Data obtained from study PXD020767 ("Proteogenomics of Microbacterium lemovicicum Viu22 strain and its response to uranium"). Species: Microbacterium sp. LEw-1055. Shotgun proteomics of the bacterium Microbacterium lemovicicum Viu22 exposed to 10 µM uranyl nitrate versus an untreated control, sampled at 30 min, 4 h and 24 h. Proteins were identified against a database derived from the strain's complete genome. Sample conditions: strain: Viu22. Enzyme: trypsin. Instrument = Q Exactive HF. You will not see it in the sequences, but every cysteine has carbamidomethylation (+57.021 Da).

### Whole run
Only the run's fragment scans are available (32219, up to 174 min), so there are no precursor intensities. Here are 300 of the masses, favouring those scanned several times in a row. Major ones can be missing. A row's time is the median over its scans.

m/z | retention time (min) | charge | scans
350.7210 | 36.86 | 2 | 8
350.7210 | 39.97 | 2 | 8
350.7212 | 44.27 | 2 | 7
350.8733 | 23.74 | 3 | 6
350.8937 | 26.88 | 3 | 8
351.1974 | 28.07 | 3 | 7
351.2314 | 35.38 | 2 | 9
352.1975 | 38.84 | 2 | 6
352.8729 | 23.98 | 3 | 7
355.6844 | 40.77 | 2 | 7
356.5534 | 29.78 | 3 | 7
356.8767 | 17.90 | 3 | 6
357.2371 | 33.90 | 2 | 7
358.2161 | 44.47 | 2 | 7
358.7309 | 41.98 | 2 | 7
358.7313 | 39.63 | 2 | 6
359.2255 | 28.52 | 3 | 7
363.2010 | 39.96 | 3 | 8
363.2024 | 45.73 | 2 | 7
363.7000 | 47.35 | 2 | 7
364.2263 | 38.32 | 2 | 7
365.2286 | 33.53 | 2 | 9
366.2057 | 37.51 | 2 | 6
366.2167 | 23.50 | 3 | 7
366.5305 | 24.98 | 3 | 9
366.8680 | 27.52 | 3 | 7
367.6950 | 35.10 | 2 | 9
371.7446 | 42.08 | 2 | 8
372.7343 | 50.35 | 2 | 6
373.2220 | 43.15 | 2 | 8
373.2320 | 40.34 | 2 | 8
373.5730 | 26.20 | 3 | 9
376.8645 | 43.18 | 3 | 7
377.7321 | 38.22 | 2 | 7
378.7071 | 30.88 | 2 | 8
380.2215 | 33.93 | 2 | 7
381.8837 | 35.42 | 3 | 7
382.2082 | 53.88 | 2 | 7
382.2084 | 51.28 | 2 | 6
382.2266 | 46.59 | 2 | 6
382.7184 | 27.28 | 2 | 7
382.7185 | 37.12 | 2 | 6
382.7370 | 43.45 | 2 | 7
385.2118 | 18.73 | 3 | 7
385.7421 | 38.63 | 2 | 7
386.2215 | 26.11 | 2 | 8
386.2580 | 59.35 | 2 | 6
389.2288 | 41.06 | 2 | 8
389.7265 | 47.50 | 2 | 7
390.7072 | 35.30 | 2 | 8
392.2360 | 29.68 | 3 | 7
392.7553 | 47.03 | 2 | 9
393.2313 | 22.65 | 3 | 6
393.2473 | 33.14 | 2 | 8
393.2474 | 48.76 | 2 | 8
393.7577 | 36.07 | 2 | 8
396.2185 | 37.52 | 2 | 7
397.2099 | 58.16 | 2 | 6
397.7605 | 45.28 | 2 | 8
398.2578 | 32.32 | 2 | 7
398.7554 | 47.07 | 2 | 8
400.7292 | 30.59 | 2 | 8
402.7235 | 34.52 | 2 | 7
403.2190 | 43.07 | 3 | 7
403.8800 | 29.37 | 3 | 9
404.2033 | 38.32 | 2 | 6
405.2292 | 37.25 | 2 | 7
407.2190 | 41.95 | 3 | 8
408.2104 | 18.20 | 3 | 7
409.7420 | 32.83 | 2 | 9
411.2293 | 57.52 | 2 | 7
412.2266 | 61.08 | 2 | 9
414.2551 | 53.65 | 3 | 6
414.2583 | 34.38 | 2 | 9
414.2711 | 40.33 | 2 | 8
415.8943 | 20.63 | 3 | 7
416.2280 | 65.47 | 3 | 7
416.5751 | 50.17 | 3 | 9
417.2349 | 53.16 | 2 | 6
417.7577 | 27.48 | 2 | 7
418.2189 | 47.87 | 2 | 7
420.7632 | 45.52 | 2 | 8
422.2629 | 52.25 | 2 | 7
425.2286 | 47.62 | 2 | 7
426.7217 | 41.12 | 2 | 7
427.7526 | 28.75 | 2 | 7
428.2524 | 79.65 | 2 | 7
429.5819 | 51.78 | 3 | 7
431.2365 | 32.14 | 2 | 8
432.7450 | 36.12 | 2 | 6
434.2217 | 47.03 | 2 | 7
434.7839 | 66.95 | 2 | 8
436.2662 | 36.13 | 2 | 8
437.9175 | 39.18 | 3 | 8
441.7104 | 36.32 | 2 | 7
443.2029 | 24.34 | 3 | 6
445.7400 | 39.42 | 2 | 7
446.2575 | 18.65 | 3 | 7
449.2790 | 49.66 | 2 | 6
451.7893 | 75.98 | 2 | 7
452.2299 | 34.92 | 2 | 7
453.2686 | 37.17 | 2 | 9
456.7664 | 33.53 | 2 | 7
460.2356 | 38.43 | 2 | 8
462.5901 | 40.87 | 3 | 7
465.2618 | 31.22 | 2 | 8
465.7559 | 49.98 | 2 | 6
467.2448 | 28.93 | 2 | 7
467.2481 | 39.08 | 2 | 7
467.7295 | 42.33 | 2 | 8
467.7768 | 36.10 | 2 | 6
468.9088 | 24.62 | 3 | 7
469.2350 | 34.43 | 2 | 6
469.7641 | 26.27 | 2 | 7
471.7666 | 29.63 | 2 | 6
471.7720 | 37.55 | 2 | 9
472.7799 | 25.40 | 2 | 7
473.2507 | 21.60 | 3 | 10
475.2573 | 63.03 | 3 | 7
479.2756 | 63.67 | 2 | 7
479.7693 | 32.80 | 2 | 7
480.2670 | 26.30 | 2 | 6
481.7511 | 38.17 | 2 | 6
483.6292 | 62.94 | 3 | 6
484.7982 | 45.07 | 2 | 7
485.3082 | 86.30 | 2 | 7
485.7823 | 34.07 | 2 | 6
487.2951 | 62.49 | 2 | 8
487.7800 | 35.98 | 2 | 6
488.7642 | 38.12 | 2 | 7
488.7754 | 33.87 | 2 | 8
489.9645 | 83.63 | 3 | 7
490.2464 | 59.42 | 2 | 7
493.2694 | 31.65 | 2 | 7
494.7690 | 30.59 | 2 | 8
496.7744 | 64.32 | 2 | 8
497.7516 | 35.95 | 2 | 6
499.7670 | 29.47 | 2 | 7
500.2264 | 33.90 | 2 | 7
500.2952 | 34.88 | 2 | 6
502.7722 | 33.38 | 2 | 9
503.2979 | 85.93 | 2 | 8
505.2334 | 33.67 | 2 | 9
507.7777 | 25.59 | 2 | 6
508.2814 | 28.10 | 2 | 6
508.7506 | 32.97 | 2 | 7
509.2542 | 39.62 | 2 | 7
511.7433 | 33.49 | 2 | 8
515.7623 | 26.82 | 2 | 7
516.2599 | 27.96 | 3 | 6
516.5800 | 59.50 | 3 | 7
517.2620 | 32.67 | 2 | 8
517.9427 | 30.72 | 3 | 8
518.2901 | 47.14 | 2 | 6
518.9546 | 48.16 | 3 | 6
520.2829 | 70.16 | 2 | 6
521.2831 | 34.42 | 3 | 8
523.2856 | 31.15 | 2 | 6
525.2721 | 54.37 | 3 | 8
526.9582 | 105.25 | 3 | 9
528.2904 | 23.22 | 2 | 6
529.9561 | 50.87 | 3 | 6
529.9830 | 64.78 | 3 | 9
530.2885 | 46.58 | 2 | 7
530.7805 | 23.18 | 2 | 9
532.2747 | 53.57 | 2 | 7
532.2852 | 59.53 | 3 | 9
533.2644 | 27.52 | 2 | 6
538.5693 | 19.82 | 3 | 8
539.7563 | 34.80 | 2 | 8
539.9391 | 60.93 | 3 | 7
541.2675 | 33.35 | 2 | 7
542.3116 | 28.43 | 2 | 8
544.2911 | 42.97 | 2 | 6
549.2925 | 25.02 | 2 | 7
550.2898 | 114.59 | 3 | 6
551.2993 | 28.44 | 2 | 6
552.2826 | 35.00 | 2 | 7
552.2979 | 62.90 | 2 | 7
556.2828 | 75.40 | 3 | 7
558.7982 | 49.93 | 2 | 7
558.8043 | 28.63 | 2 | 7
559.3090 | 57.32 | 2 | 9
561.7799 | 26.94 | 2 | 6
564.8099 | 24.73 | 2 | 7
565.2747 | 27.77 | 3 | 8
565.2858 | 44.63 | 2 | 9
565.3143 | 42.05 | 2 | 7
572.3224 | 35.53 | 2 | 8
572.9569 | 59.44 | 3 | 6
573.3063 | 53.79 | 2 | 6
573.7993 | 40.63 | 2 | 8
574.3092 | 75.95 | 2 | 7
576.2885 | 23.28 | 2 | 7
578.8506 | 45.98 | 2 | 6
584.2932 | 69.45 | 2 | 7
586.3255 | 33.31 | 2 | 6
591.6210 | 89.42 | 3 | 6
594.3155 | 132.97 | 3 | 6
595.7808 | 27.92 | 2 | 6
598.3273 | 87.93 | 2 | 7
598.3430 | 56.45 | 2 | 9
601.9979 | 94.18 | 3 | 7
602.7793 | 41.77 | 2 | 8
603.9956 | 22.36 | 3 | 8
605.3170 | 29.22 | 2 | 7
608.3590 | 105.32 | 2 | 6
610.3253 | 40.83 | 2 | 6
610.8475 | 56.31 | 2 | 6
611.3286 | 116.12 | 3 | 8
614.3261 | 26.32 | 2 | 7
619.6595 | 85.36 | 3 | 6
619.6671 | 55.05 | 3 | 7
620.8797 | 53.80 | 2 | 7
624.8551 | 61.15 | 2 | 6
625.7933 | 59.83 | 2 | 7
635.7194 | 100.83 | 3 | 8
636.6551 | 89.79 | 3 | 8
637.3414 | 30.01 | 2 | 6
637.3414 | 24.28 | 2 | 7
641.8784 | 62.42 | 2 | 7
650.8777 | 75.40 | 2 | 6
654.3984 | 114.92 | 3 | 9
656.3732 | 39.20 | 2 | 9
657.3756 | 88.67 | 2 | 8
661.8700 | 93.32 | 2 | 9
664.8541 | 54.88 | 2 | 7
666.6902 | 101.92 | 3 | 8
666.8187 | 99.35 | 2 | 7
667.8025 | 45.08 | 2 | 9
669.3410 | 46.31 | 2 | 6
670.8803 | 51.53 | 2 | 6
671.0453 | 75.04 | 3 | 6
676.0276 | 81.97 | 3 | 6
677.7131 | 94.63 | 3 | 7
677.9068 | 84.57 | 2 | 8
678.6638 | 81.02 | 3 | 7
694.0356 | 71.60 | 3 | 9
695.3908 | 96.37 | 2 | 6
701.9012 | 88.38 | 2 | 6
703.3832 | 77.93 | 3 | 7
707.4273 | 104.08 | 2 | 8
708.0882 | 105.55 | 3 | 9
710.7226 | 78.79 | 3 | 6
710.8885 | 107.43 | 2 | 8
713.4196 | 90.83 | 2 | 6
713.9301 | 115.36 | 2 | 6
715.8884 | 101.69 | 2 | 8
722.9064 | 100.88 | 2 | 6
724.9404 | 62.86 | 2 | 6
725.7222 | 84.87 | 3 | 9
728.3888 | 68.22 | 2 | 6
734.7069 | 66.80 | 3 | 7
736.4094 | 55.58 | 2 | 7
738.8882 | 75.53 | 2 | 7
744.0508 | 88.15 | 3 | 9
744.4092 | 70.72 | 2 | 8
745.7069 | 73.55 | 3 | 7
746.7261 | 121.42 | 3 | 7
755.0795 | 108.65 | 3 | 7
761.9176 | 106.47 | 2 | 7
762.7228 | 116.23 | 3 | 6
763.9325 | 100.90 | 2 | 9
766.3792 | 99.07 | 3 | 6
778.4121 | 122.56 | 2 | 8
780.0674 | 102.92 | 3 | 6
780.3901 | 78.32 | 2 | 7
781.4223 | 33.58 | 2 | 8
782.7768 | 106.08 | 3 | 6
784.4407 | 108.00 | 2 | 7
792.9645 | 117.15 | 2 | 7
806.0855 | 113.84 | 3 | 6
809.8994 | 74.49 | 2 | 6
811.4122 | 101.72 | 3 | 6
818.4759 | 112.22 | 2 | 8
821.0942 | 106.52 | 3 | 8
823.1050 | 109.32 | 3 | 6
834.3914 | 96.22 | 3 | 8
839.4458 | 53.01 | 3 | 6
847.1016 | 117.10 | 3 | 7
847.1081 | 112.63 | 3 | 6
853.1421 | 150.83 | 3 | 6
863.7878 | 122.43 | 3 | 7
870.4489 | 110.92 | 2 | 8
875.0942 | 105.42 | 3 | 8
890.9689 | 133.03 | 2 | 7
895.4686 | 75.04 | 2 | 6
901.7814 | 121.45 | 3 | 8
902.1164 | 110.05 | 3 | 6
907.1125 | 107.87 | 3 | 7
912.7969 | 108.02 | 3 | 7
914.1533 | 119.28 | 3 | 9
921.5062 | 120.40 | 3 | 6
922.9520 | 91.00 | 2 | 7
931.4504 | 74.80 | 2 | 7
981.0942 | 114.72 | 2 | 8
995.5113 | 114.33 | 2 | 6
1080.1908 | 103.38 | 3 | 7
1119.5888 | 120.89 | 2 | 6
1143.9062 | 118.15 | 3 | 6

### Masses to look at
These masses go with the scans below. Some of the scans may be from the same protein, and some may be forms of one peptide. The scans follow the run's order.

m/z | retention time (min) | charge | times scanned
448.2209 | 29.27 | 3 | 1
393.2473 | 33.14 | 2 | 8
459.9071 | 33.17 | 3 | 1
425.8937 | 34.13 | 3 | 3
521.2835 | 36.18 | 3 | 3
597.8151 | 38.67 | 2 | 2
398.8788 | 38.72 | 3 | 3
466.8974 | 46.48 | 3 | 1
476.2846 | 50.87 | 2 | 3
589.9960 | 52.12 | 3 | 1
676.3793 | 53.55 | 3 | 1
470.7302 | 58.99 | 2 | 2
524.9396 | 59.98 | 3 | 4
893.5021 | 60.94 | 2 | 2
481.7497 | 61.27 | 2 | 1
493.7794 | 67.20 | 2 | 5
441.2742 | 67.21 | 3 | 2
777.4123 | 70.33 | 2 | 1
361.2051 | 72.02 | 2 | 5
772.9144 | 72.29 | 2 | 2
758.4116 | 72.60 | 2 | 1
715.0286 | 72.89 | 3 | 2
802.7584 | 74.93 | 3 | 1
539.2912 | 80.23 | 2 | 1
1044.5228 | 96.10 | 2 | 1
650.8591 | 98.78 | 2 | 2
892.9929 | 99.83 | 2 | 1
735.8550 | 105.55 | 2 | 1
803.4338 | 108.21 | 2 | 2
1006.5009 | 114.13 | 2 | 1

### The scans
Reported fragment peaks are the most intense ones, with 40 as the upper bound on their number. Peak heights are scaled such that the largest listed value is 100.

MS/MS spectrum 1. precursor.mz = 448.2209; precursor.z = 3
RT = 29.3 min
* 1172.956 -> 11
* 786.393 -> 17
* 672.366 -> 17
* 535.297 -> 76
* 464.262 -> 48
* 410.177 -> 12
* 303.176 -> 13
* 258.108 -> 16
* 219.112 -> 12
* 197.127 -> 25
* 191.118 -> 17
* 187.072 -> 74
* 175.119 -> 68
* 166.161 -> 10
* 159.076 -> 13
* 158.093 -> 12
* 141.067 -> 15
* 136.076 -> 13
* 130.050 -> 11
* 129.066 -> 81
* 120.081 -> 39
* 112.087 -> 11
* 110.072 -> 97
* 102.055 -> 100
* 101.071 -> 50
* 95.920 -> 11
Sequences that fit:
1. AGELGENHAAFAR (99%)
Fragment assignments: 101.07 = a2, 102.06 = immonium E, 110.07 = immonium H, 112.09 = immonium R-NH3, 120.08 = immonium F, 129.07 = b2, 158.09 = y1-NH3, 159.08 = GE-CO internal, 175.12 = y1, 187.07 = GE internal, 191.12 = AF-CO internal, 219.11 = AF internal, 258.11 = b3, 464.26 = y4, 535.30 = y5, 672.37 = y6, 786.39 = y7

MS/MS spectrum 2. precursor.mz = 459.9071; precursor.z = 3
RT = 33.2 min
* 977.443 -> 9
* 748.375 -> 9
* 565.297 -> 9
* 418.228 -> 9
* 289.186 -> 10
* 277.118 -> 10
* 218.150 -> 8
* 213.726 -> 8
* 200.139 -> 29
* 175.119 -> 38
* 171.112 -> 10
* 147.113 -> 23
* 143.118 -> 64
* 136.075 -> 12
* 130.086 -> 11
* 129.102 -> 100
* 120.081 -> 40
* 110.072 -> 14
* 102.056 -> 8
Sequences that fit:
1. VAKTPDEAFEAAK picked at isotope +1 (99%)
Fragment assignments: 102.06 = immonium E, 120.08 = immonium F, 129.10 = y1-H2O, 130.09 = y1-NH3, 143.12 = a2, 147.11 = y1, 171.11 = b2, 200.14 = y2-H2O, 218.15 = y2, 277.12 = FE internal, 289.19 = y3, 418.23 = y4, 565.30 = y5

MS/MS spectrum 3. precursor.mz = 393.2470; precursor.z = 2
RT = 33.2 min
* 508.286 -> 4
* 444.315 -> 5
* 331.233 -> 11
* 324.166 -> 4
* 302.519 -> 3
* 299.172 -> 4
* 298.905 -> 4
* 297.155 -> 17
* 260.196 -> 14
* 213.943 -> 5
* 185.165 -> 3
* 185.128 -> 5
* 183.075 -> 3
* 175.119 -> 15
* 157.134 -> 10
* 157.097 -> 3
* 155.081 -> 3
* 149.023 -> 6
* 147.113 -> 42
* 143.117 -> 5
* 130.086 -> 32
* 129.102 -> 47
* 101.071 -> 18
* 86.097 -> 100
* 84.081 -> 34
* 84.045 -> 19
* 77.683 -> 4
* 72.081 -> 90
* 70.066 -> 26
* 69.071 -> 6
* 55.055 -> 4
Sequences that fit:
1. QGGVIAIK (80%)
Fragment assignments: 72.08 = immonium V, 84.05 = immonium Q-NH3, 84.08 = immonium K-NH3, 86.10 = immonium L/I, 101.07 = a1, 129.10 = y1-H2O, 130.09 = y1-NH3, 147.11 = y1, 157.10 = GV internal, 157.13 = IA-CO internal, 185.13 = IA internal, 260.20 = y2, 324.17 = b4-H2O, 331.23 = y3, 444.32 = y4, 508.29 = b6-H2O

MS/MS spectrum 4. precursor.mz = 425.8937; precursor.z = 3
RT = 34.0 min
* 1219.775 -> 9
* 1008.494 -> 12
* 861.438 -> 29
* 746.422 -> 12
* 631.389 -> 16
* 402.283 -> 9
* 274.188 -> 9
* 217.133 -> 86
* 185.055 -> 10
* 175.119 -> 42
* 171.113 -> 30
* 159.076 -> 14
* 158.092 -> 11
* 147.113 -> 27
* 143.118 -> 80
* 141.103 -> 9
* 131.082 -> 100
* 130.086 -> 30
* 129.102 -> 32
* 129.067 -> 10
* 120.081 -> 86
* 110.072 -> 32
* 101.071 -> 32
Sequences that fit:
1. VAPFDDTQVRK (99%)
Fragment assignments: 101.07 = immonium Q, 120.08 = immonium F, 129.10 = y1-H2O, 130.09 = y1-NH3, 143.12 = a2, 147.11 = y1, 171.11 = b2, 402.28 = y3, 631.39 = y5, 746.42 = y6, 861.44 = y7

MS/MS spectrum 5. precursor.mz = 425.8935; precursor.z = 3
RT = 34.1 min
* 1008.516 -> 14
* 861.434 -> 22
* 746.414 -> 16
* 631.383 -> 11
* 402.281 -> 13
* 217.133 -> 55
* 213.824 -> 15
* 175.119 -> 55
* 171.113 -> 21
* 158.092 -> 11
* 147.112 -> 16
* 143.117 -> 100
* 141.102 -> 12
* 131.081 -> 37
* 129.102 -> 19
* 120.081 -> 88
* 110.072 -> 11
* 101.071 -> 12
Same precursor as scan 4 and at about the same time. Recurring here: scan 4's b2, y1, y3, y5, y6 and y7.
Sequences that fit:
1. VAPFDDTQVRK (99%)
Fragment assignments: 101.07 = immonium Q, 120.08 = immonium F, 129.10 = y1-H2O, 143.12 = a2, 147.11 = y1, 171.11 = b2, 402.28 = y3, 631.38 = y5, 746.41 = y6, 861.43 = y7, 1008.52 = y8

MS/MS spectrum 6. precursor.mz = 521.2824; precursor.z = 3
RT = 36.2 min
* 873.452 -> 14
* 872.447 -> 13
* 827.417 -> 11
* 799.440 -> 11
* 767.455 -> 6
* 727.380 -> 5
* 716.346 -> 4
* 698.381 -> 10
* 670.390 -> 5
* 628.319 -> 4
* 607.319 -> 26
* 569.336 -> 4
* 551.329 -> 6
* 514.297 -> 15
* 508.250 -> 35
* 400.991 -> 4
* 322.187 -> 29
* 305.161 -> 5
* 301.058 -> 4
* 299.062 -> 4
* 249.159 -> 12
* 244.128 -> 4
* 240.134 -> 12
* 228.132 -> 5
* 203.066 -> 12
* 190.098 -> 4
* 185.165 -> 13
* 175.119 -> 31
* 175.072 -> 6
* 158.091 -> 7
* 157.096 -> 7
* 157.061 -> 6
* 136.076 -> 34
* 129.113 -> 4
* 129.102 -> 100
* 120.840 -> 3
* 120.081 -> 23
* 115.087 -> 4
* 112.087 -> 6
Sequences that fit: no confident match

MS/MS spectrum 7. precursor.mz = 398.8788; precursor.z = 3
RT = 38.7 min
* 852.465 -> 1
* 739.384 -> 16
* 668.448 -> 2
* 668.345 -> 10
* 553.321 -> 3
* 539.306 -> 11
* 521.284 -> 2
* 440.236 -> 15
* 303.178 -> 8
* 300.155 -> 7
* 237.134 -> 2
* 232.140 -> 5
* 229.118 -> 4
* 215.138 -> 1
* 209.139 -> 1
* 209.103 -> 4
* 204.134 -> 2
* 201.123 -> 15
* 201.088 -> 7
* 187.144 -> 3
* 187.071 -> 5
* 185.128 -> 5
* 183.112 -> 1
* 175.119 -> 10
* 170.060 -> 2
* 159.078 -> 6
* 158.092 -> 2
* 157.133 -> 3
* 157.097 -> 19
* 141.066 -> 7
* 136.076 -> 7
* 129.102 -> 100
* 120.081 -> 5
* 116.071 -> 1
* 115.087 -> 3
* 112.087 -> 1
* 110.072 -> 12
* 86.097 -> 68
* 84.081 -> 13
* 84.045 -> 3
Sequences that fit:
1. GVADIAEVHAGR (99%)
Fragment assignments: 84.05 = immonium E-H2O, 86.10 = immonium L/I, 110.07 = immonium H, 112.09 = immonium R-NH3, 129.10 = a2, 157.10 = b2, 157.13 = IA-CO internal, 158.09 = y1-NH3, 159.08 = AD-CO internal, 175.12 = y1, 185.13 = IA internal, 187.07 = AD internal, 201.09 = AE internal, 201.12 = DI-CO internal, 209.10 = HA internal, 209.14 = VH-CO internal, 229.12 = DI internal, 232.14 = y2, 237.13 = VH internal, 300.16 = ADI internal, 303.18 = y3, 440.24 = y4, 539.31 = y5, 668.35 = y6, 739.38 = y7, 852.47 = y8

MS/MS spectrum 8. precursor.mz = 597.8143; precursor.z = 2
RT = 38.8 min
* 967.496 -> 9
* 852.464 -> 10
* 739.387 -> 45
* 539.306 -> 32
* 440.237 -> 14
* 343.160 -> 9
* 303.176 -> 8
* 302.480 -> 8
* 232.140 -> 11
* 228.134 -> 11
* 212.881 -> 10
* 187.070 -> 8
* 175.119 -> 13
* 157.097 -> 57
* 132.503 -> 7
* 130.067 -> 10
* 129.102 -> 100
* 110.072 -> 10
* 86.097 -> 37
Same neutral mass as scan 7, in a different charge state and at about the same time. The peaks in common include that scan's b2, y1, y2, y3, y4, y5, y7 and y8.
Sequences that fit:
1. GVADIAEVHAGR (99%)
Fragment assignments: 86.10 = immonium L/I, 110.07 = immonium H, 129.10 = a2, 157.10 = b2, 175.12 = y1, 187.07 = AD internal, 228.13 = b3, 232.14 = y2, 303.18 = y3, 343.16 = b4, 440.24 = y4, 539.31 = y5, 739.39 = y7, 852.46 = y8, 967.50 = y9

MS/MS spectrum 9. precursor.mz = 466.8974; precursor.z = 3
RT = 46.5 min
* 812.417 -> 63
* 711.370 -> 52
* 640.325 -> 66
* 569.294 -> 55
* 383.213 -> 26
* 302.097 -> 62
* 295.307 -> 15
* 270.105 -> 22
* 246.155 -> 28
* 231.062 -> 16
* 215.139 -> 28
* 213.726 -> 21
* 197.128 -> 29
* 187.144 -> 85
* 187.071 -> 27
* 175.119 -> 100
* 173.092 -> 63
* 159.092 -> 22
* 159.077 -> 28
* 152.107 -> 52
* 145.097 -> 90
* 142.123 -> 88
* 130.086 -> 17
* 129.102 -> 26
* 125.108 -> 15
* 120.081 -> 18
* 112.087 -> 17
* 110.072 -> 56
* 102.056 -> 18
Sequences that fit:
1. LTADDATAAWHAR (99%)
Fragment assignments: 110.07 = immonium H, 112.09 = immonium R-NH3, 145.10 = TA-CO internal, 159.08 = AD-CO internal, 159.09 = immonium W, 173.09 = TA internal, 175.12 = y1, 187.07 = AD internal, 187.14 = a2, 197.13 = b2-H2O, 215.14 = b2, 231.06 = DD internal, 246.16 = y2, 302.10 = ADD internal, 383.21 = y3, 569.29 = y4, 640.33 = y5, 711.37 = y6, 812.42 = y7

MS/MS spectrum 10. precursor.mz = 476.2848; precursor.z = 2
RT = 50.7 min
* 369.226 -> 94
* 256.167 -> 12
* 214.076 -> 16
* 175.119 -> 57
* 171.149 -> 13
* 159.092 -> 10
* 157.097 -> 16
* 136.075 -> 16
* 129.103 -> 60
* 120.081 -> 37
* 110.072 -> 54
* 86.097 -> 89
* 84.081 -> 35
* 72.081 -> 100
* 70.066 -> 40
Sequences that fit:
1. GVVVLDPPR (80%)
Fragment assignments: 70.07 = immonium P, 72.08 = immonium V, 86.10 = immonium L/I, 129.10 = a2, 157.10 = b2, 175.12 = y1, 256.17 = b3, 369.23 = y3

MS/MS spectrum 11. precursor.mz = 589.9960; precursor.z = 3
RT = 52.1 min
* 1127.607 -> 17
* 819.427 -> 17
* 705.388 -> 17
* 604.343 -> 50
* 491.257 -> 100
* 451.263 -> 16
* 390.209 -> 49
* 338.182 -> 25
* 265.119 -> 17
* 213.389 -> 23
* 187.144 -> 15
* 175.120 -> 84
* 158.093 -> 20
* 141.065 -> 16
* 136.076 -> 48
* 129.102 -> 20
Sequences that fit:
1. VTHLVAGIGTGGTITGTGR (90%)
Fragment assignments: 158.09 = y1-NH3, 175.12 = y1, 338.18 = b3, 390.21 = y4, 451.26 = b4, 491.26 = y5, 604.34 = y6, 705.39 = y7, 819.43 = y9

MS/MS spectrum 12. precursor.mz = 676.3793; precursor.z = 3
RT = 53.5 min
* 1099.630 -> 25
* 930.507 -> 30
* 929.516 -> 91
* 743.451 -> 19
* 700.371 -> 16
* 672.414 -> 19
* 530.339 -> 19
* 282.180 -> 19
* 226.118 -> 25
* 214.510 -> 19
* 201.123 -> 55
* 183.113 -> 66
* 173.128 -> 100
Sequences that fit:
1. VTVSGIDKQAVGEAAANIRK (90%)
Fragment assignments: 173.13 = a2, 183.11 = b2-H2O, 201.12 = b2, 282.18 = b3-H2O, 530.34 = y4, 672.41 = y6, 743.45 = y7, 929.52 = y9, 1099.63 = y11

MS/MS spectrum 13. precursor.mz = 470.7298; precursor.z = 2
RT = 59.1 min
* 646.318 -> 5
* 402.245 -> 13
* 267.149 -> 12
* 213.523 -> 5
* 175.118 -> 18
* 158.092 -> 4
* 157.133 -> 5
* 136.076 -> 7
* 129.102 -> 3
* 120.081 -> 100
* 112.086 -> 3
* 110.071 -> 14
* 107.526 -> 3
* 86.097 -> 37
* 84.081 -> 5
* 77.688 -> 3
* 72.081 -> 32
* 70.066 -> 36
Sequences that fit:
1. FFEDGLGR (90%)
Fragment assignments: 86.10 = immonium L/I, 112.09 = immonium R-NH3, 120.08 = immonium F, 158.09 = y1-NH3, 175.12 = y1, 267.15 = a2, 402.25 = y4, 646.32 = y6

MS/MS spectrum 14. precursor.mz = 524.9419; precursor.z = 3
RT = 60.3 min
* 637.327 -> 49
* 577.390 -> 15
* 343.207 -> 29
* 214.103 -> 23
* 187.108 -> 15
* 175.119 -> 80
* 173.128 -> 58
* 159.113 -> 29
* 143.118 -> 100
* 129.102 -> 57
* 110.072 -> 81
Sequences that fit:
1. VSLDRLHDYLGER (90%)
Fragment assignments: 110.07 = immonium H, 159.11 = a2, 175.12 = y1, 187.11 = b2, 637.33 = y5

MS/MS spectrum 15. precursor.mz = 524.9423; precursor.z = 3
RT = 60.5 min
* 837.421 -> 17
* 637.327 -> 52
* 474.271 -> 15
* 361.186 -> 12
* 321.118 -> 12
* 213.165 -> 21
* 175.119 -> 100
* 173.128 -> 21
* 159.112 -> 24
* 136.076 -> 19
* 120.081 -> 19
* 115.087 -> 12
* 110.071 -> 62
Sequences that fit:
1. VSLDRLHDYLGER (90%)
Fragment assignments: 110.07 = immonium H, 136.08 = immonium Y, 159.11 = a2, 175.12 = y1, 361.19 = y3, 474.27 = y4, 637.33 = y5

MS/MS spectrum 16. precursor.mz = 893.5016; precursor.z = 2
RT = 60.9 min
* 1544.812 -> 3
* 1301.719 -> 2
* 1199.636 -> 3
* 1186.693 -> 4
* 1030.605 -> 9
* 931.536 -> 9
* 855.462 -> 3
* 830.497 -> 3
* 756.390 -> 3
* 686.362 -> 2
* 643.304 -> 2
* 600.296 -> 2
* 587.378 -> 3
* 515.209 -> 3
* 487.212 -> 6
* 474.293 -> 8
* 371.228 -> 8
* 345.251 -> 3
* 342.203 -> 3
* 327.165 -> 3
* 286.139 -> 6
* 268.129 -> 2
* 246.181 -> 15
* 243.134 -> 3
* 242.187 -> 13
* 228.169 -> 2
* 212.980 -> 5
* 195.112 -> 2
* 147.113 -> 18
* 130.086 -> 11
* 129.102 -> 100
Sequences that fit:
1. IKENDGVVTGSVIEVVK (99%)
Fragment assignments: 129.10 = y1-H2O, 130.09 = y1-NH3, 147.11 = y1, 228.17 = y2-H2O, 242.19 = b2, 243.13 = IE internal, 246.18 = y2, 342.20 = VIE internal, 345.25 = y3, 371.23 = b3, 474.29 = y4, 487.21 = KEND internal, 587.38 = y5, 600.30 = b5, 756.39 = b7, 830.50 = y8, 855.46 = b8, 931.54 = y9, 1030.61 = y10, 1186.69 = y12, 1199.64 = b12, 1301.72 = y13, 1544.81 = y15

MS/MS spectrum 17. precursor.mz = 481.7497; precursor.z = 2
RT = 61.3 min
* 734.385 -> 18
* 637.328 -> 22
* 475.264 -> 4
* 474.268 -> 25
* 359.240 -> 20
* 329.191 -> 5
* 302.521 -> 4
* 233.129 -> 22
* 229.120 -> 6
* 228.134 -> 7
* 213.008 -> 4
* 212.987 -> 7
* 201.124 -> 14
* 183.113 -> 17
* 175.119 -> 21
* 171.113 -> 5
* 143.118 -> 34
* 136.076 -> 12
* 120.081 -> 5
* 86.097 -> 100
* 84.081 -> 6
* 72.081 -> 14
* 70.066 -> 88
Sequences that fit:
1. LDPYDLAR (99%)
Fragment assignments: 70.07 = immonium P, 86.10 = immonium L/I, 136.08 = immonium Y, 175.12 = y1, 201.12 = a2, 229.12 = b2, 359.24 = y3, 474.27 = y4, 637.33 = y5, 734.39 = y6

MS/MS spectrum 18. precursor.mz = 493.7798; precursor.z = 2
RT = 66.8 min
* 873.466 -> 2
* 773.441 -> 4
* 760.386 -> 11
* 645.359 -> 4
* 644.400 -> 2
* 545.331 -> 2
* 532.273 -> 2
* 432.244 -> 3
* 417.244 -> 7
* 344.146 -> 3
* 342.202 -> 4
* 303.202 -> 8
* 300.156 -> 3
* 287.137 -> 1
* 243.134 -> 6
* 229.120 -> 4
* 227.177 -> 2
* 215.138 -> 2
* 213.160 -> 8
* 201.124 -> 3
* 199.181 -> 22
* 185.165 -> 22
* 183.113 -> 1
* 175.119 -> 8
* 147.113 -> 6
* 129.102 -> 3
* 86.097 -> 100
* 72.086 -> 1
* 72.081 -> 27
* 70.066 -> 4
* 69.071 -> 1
Sequences that fit:
1. IIDIDLER (99%)
Fragment assignments: 86.10 = immonium L/I, 175.12 = y1, 199.18 = a2, 201.12 = ID-CO internal, 215.14 = LE-CO internal, 227.18 = b2, 229.12 = ID internal, 243.13 = LE internal, 287.14 = y2-NH3, 342.20 = b3, 344.15 = DID internal, 417.24 = y3, 532.27 = y4, 645.36 = y5, 760.39 = y6, 873.47 = y7
Probably mixed in: VLEVLEGVK/2 at m/z 493.30, with 147.11 = y1, 213.16 = b2, 303.20 = y3, 432.24 = y4, 545.33 = y5, 644.40 = y6, 773.44 = y7

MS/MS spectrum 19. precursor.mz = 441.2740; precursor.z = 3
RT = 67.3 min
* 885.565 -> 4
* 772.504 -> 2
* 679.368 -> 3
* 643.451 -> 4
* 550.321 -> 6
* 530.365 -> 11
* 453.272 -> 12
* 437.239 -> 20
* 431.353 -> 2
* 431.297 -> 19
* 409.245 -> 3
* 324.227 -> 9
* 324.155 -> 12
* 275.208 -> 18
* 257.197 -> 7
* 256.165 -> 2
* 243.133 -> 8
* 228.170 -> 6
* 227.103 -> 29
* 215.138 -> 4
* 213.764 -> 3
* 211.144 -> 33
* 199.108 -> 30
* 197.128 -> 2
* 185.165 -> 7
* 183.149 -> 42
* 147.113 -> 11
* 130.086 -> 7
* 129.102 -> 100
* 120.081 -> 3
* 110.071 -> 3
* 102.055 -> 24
Sequences that fit:
1. PEPIIELVGVKK (99%)
Fragment assignments: 102.06 = immonium E, 129.10 = y1-H2O, 130.09 = y1-NH3, 147.11 = y1, 199.11 = a2, 227.10 = b2, 256.17 = VGV internal, 257.20 = y2-H2O, 275.21 = y2, 324.16 = b3, 324.23 = PII internal, 409.25 = a4, 431.30 = y4, 437.24 = b4, 453.27 = EPII internal, 530.37 = y5, 550.32 = b5, 643.45 = y6, 679.37 = b6

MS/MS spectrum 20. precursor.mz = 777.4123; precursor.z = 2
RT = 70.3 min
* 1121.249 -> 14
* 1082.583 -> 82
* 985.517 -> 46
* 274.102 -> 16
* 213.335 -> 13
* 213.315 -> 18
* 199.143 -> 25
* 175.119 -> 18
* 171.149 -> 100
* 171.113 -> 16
Sequences that fit:
1. VVGDTPPTAELEGLR (90%)
Fragment assignments: 171.11 = GL internal, 171.15 = a2, 175.12 = y1, 199.14 = b2, 274.10 = GDT internal, 985.52 = y9, 1082.58 = y10

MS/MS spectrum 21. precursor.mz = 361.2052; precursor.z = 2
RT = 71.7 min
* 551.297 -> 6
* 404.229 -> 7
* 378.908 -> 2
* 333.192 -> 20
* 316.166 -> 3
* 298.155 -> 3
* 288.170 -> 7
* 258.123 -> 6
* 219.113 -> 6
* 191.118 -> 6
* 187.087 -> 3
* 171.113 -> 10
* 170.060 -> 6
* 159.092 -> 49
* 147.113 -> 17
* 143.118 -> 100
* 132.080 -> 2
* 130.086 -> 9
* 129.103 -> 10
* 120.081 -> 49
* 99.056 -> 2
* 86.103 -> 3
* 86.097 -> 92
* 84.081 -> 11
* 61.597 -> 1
Sequences that fit: no reliable match

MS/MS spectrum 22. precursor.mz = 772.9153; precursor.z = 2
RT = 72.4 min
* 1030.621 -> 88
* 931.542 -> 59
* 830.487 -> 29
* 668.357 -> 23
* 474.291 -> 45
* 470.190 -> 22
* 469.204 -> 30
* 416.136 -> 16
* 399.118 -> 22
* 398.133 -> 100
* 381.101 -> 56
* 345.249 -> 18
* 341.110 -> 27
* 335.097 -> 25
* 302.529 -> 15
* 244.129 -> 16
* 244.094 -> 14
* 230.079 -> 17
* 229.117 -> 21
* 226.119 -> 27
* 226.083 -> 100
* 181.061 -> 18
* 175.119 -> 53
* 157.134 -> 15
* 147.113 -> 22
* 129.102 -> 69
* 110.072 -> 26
Compared with scan 16, this peptide measures about 241.17 Da lighter. Shared peaks include that scan's y1, y3, y4, y8, y9 and y10.
Sequences that fit:
1. ENDGVVTGSVIEVVK (99%)
Fragment assignments: 129.10 = y1-H2O, 147.11 = y1, 226.08 = b2-H2O, 226.12 = GSV-H2O internal, 229.12 = EV internal, 230.08 = ND internal, 244.09 = b2, 244.13 = GSV internal, 341.11 = b3-H2O, 345.25 = y3, 398.13 = b4-H2O, 399.12 = b4-NH3, 416.14 = b4, 474.29 = y4, 830.49 = y8, 931.54 = y9, 1030.62 = y10

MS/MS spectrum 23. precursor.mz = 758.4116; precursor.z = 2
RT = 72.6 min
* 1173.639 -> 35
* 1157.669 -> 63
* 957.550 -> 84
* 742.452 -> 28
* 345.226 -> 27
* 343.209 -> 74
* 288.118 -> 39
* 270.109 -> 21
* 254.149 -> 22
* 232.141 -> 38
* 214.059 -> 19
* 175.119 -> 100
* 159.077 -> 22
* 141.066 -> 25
Sequences that fit:
1. ASEASLNTGLQVLGR (99%)
Fragment assignments: 141.07 = b2-H2O, 159.08 = b2, 175.12 = y1, 232.14 = y2, 270.11 = b3-H2O, 288.12 = b3, 345.23 = y3, 742.45 = y7, 957.55 = y9, 1157.67 = y11

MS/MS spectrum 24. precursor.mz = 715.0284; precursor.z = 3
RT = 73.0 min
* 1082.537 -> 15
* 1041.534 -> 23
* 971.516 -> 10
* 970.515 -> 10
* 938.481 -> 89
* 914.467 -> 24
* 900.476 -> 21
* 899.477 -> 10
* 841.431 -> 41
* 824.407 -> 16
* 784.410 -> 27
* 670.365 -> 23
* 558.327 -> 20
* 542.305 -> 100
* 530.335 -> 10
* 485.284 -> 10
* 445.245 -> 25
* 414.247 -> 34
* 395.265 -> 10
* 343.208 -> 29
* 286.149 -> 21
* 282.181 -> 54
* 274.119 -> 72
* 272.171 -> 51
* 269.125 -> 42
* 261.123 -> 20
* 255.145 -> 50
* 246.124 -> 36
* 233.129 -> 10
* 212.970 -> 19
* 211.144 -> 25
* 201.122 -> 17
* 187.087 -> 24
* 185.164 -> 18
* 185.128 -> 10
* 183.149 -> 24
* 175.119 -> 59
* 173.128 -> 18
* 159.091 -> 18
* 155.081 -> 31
Sequences that fit:
1. YPLALGQGNFGSPGNQGAAAPR (99%)
Fragment assignments: 155.08 = PG internal, 175.12 = y1, 183.15 = PL-CO internal, 185.13 = LA internal, 211.14 = PL internal, 233.13 = a2, 255.15 = y2-NH3, 261.12 = b2, 269.13 = PGN internal, 272.17 = y2, 282.18 = PLA internal, 343.21 = y3, 395.27 = PLAL internal, 414.25 = y4, 445.25 = b4, 485.28 = y5, 530.34 = a5, 542.31 = y6, 558.33 = b5, 670.37 = y7, 784.41 = y8, 824.41 = y9-NH3, 841.43 = y9, 914.47 = b9, 938.48 = y10, 1082.54 = y12

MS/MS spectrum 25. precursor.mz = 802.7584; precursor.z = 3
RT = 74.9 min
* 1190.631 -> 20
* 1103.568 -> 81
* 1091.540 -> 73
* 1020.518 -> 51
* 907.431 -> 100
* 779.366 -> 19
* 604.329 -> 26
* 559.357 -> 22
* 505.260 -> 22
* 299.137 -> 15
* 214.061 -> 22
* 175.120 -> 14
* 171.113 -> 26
Sequences that fit:
1. AVVDGHEAQIAVLGGTANVVEQTK (90%)
Fragment assignments: 171.11 = b2, 505.26 = y4, 604.33 = y5, 779.37 = b8, 907.43 = b9, 1020.52 = b10, 1091.54 = b11, 1103.57 = y11, 1190.63 = b12

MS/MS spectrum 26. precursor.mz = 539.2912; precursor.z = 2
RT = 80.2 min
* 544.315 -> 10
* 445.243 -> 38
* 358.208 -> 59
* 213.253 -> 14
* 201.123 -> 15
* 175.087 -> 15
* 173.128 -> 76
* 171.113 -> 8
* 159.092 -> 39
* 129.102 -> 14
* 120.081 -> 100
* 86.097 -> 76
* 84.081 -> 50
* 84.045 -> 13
Sequences that fit:
1. SLFWVSPGGK (90%)
Fragment assignments: 84.08 = immonium K-NH3, 86.10 = immonium L/I, 120.08 = immonium F, 129.10 = y1-H2O, 159.09 = immonium W, 173.13 = a2, 201.12 = b2, 358.21 = y4, 445.24 = y5, 544.32 = y6

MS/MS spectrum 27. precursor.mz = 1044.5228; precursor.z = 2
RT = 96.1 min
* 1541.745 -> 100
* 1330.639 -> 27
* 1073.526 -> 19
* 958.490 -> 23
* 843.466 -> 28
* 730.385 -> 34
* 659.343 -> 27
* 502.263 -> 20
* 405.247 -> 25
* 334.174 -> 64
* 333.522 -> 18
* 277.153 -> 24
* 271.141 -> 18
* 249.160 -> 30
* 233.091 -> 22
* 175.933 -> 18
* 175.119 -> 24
Sequences that fit:
1. YLGVNPNGSLDDIAGLANER (99%)
Fragment assignments: 175.12 = y1, 249.16 = a2, 271.14 = GVN internal, 277.15 = b2, 334.17 = b3, 659.34 = y6, 730.39 = y7, 843.47 = y8, 958.49 = y9, 1073.53 = y10, 1330.64 = y13, 1541.75 = y15

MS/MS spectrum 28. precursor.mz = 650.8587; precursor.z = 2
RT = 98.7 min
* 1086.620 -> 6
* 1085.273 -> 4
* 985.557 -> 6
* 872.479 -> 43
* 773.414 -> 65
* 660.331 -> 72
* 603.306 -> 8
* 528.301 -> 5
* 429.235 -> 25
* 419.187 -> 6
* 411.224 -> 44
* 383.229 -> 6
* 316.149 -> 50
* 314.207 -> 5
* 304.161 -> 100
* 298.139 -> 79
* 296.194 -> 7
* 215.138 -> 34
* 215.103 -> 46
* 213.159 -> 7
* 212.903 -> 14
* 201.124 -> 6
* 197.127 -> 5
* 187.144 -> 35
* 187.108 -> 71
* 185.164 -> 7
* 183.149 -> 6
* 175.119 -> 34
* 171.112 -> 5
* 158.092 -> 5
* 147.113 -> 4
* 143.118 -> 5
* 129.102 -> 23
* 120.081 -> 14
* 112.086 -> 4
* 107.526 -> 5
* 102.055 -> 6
Sequences that fit:
1. DVTLVLGALDER (99%)
Fragment assignments: 102.06 = immonium E, 112.09 = immonium R-NH3, 143.12 = LG-CO internal, 158.09 = y1-NH3, 171.11 = LG internal, 175.12 = y1, 185.16 = LV-CO internal, 187.11 = a2, 187.14 = TL-CO internal, 197.13 = TL-H2O internal, 201.12 = VT internal, 213.16 = LV internal, 215.10 = b2, 215.14 = TL internal, 296.19 = VTL-H2O internal, 298.14 = b3-H2O, 304.16 = y2, 314.21 = VTL internal, 316.15 = b3, 411.22 = b4-H2O, 419.19 = y3, 429.24 = b4, 528.30 = b5, 603.31 = y5, 660.33 = y6, 773.41 = y7, 872.48 = y8, 985.56 = y9, 1086.62 = y10

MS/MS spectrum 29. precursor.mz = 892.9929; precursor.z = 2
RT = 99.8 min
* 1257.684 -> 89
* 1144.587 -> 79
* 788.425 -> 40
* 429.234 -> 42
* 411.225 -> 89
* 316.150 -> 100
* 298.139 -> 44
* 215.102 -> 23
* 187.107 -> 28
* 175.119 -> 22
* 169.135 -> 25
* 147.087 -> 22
Relative to scan 28, the neutral mass is about 484.27 Da heavier. The peaks in common include that scan's b2, b3 and b4. Moved by the same mass: that scan's y2 to 788.43 (y6 here), y6 to 1144.59 (y10 here), y7 to 1257.68 (y11 here).
Sequences that fit:
1. DVTLVLGALDERLNEK (90%)
Fragment assignments: 187.11 = a2, 215.10 = b2, 298.14 = b3-H2O, 316.15 = b3, 411.23 = b4-H2O, 429.23 = b4, 788.43 = y6, 1144.59 = y10, 1257.68 = y11

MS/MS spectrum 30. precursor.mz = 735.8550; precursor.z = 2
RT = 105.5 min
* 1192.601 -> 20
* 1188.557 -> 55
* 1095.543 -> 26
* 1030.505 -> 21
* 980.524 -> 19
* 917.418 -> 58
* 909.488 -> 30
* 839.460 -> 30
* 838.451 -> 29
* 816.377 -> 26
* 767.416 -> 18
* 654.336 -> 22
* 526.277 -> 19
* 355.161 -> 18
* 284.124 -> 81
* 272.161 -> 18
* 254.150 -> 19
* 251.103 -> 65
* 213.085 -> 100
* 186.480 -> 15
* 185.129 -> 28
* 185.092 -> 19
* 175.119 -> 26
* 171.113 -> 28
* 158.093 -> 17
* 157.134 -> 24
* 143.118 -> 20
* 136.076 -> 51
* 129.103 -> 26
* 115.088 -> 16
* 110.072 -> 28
Sequences that fit:
1. DYPDAAALQFFGR (99%)
Fragment assignments: 136.08 = immonium Y, 158.09 = y1-NH3, 175.12 = y1, 251.10 = a2, 284.12 = PDA internal, 355.16 = PDAA internal, 526.28 = y4, 654.34 = y5, 767.42 = y6, 838.45 = y7, 839.46 = y7 13C, 909.49 = y8, 980.52 = y9, 1095.54 = y10, 1192.60 = y11

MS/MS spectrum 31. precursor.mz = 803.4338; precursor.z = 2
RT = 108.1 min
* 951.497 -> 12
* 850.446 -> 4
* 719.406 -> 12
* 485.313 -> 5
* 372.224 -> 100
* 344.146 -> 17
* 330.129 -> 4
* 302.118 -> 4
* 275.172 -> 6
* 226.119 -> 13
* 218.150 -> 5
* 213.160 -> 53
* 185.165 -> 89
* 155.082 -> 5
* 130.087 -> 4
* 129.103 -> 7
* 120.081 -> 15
Sequences that fit:
1. VILDDVTMSFLPGAK (99%)
Fragment assignments: 120.08 = immonium F, 129.10 = y1-H2O, 130.09 = y1-NH3, 155.08 = PG internal, 185.17 = a2, 213.16 = b2, 218.15 = y2, 226.12 = PGA internal, 275.17 = y3, 330.13 = DDV internal, 344.15 = LDD internal, 372.22 = y4, 485.31 = y5, 719.41 = y7, 850.45 = y8, 951.50 = y9

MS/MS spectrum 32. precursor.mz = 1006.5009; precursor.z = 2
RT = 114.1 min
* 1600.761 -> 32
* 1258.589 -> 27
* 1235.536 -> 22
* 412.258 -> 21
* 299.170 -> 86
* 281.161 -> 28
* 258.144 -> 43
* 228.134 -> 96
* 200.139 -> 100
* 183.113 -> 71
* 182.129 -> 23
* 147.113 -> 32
Sequences that fit:
1. QVAINDIGSAEDFLAAVEK with a sodium ion in place of a proton (+21.982 Da); the site is not settled (40%)
Fragment assignments: 147.11 = y1, 200.14 = a2, 228.13 = b2, 258.14 = y2-H2O, 281.16 = b3-H2O, 299.17 = b3, 412.26 = b4, 1235.54 = b12, 1258.59 = y12, 1600.76 = y15

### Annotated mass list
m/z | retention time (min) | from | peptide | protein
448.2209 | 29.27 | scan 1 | AGELGENHAAFAR | -
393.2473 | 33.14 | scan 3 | QGGVIAIK (uncertain) | gyrA, if the peptide is right
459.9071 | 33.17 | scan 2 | VAKTPDEAFEAAK picked at isotope +1 | -
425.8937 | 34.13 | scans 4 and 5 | VAPFDDTQVRK | -
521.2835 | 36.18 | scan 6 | unknown | -
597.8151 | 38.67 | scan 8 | GVADIAEVHAGR | -
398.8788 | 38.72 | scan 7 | GVADIAEVHAGR | -
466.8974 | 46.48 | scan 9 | LTADDATAAWHAR | -
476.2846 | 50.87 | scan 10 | GVVVLDPPR (uncertain) | -
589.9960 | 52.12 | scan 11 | VTHLVAGIGTGGTITGTGR | -
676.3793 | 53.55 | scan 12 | VTVSGIDKQAVGEAAANIRK | -
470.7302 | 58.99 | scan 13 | FFEDGLGR | -
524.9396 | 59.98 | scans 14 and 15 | VSLDRLHDYLGER | -
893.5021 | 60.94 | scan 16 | IKENDGVVTGSVIEVVK | rpsA
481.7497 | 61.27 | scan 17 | LDPYDLAR | -
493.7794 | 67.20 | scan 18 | IIDIDLER | rpsA
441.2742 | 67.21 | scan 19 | PEPIIELVGVKK | -
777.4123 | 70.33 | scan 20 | VVGDTPPTAELEGLR | -
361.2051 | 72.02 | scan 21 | unknown | -
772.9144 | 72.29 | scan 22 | ENDGVVTGSVIEVVK | rpsA
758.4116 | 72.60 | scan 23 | ASEASLNTGLQVLGR | -
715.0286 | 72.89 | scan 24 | YPLALGQGNFGSPGNQGAAAPR | gyrA
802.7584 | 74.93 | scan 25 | AVVDGHEAQIAVLGGTANVVEQTK | -
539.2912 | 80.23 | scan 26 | SLFWVSPGGK | -
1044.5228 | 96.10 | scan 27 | YLGVNPNGSLDDIAGLANER | -
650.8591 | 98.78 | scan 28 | DVTLVLGALDER | upp
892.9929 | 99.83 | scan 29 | DVTLVLGALDERLNEK | a variant or close relative of upp
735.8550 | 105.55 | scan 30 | DYPDAAALQFFGR | -
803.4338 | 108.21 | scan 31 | VILDDVTMSFLPGAK | -
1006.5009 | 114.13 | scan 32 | QVAINDIGSAEDFLAAVEK, carrying a sodium ion in place of a proton (+21.982 Da) at an undetermined site (only a guess) | rpsA, if the peptide is right

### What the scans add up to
- Scans 16, 18 and 22: 3 peptides of Small ribosomal subunit protein bS1 (rpsA, A0A147FBD4, Microbacterium testaceum). These scans cover residues 121-137 and 350-357 of its 484 residues. Scan 32 may belong here too.
- Scans 28 and 29: 2 peptides of Uracil phosphoribosyltransferase (upp, A0ACD4B8R1, Microbacterium maritypicum) or of its close relatives.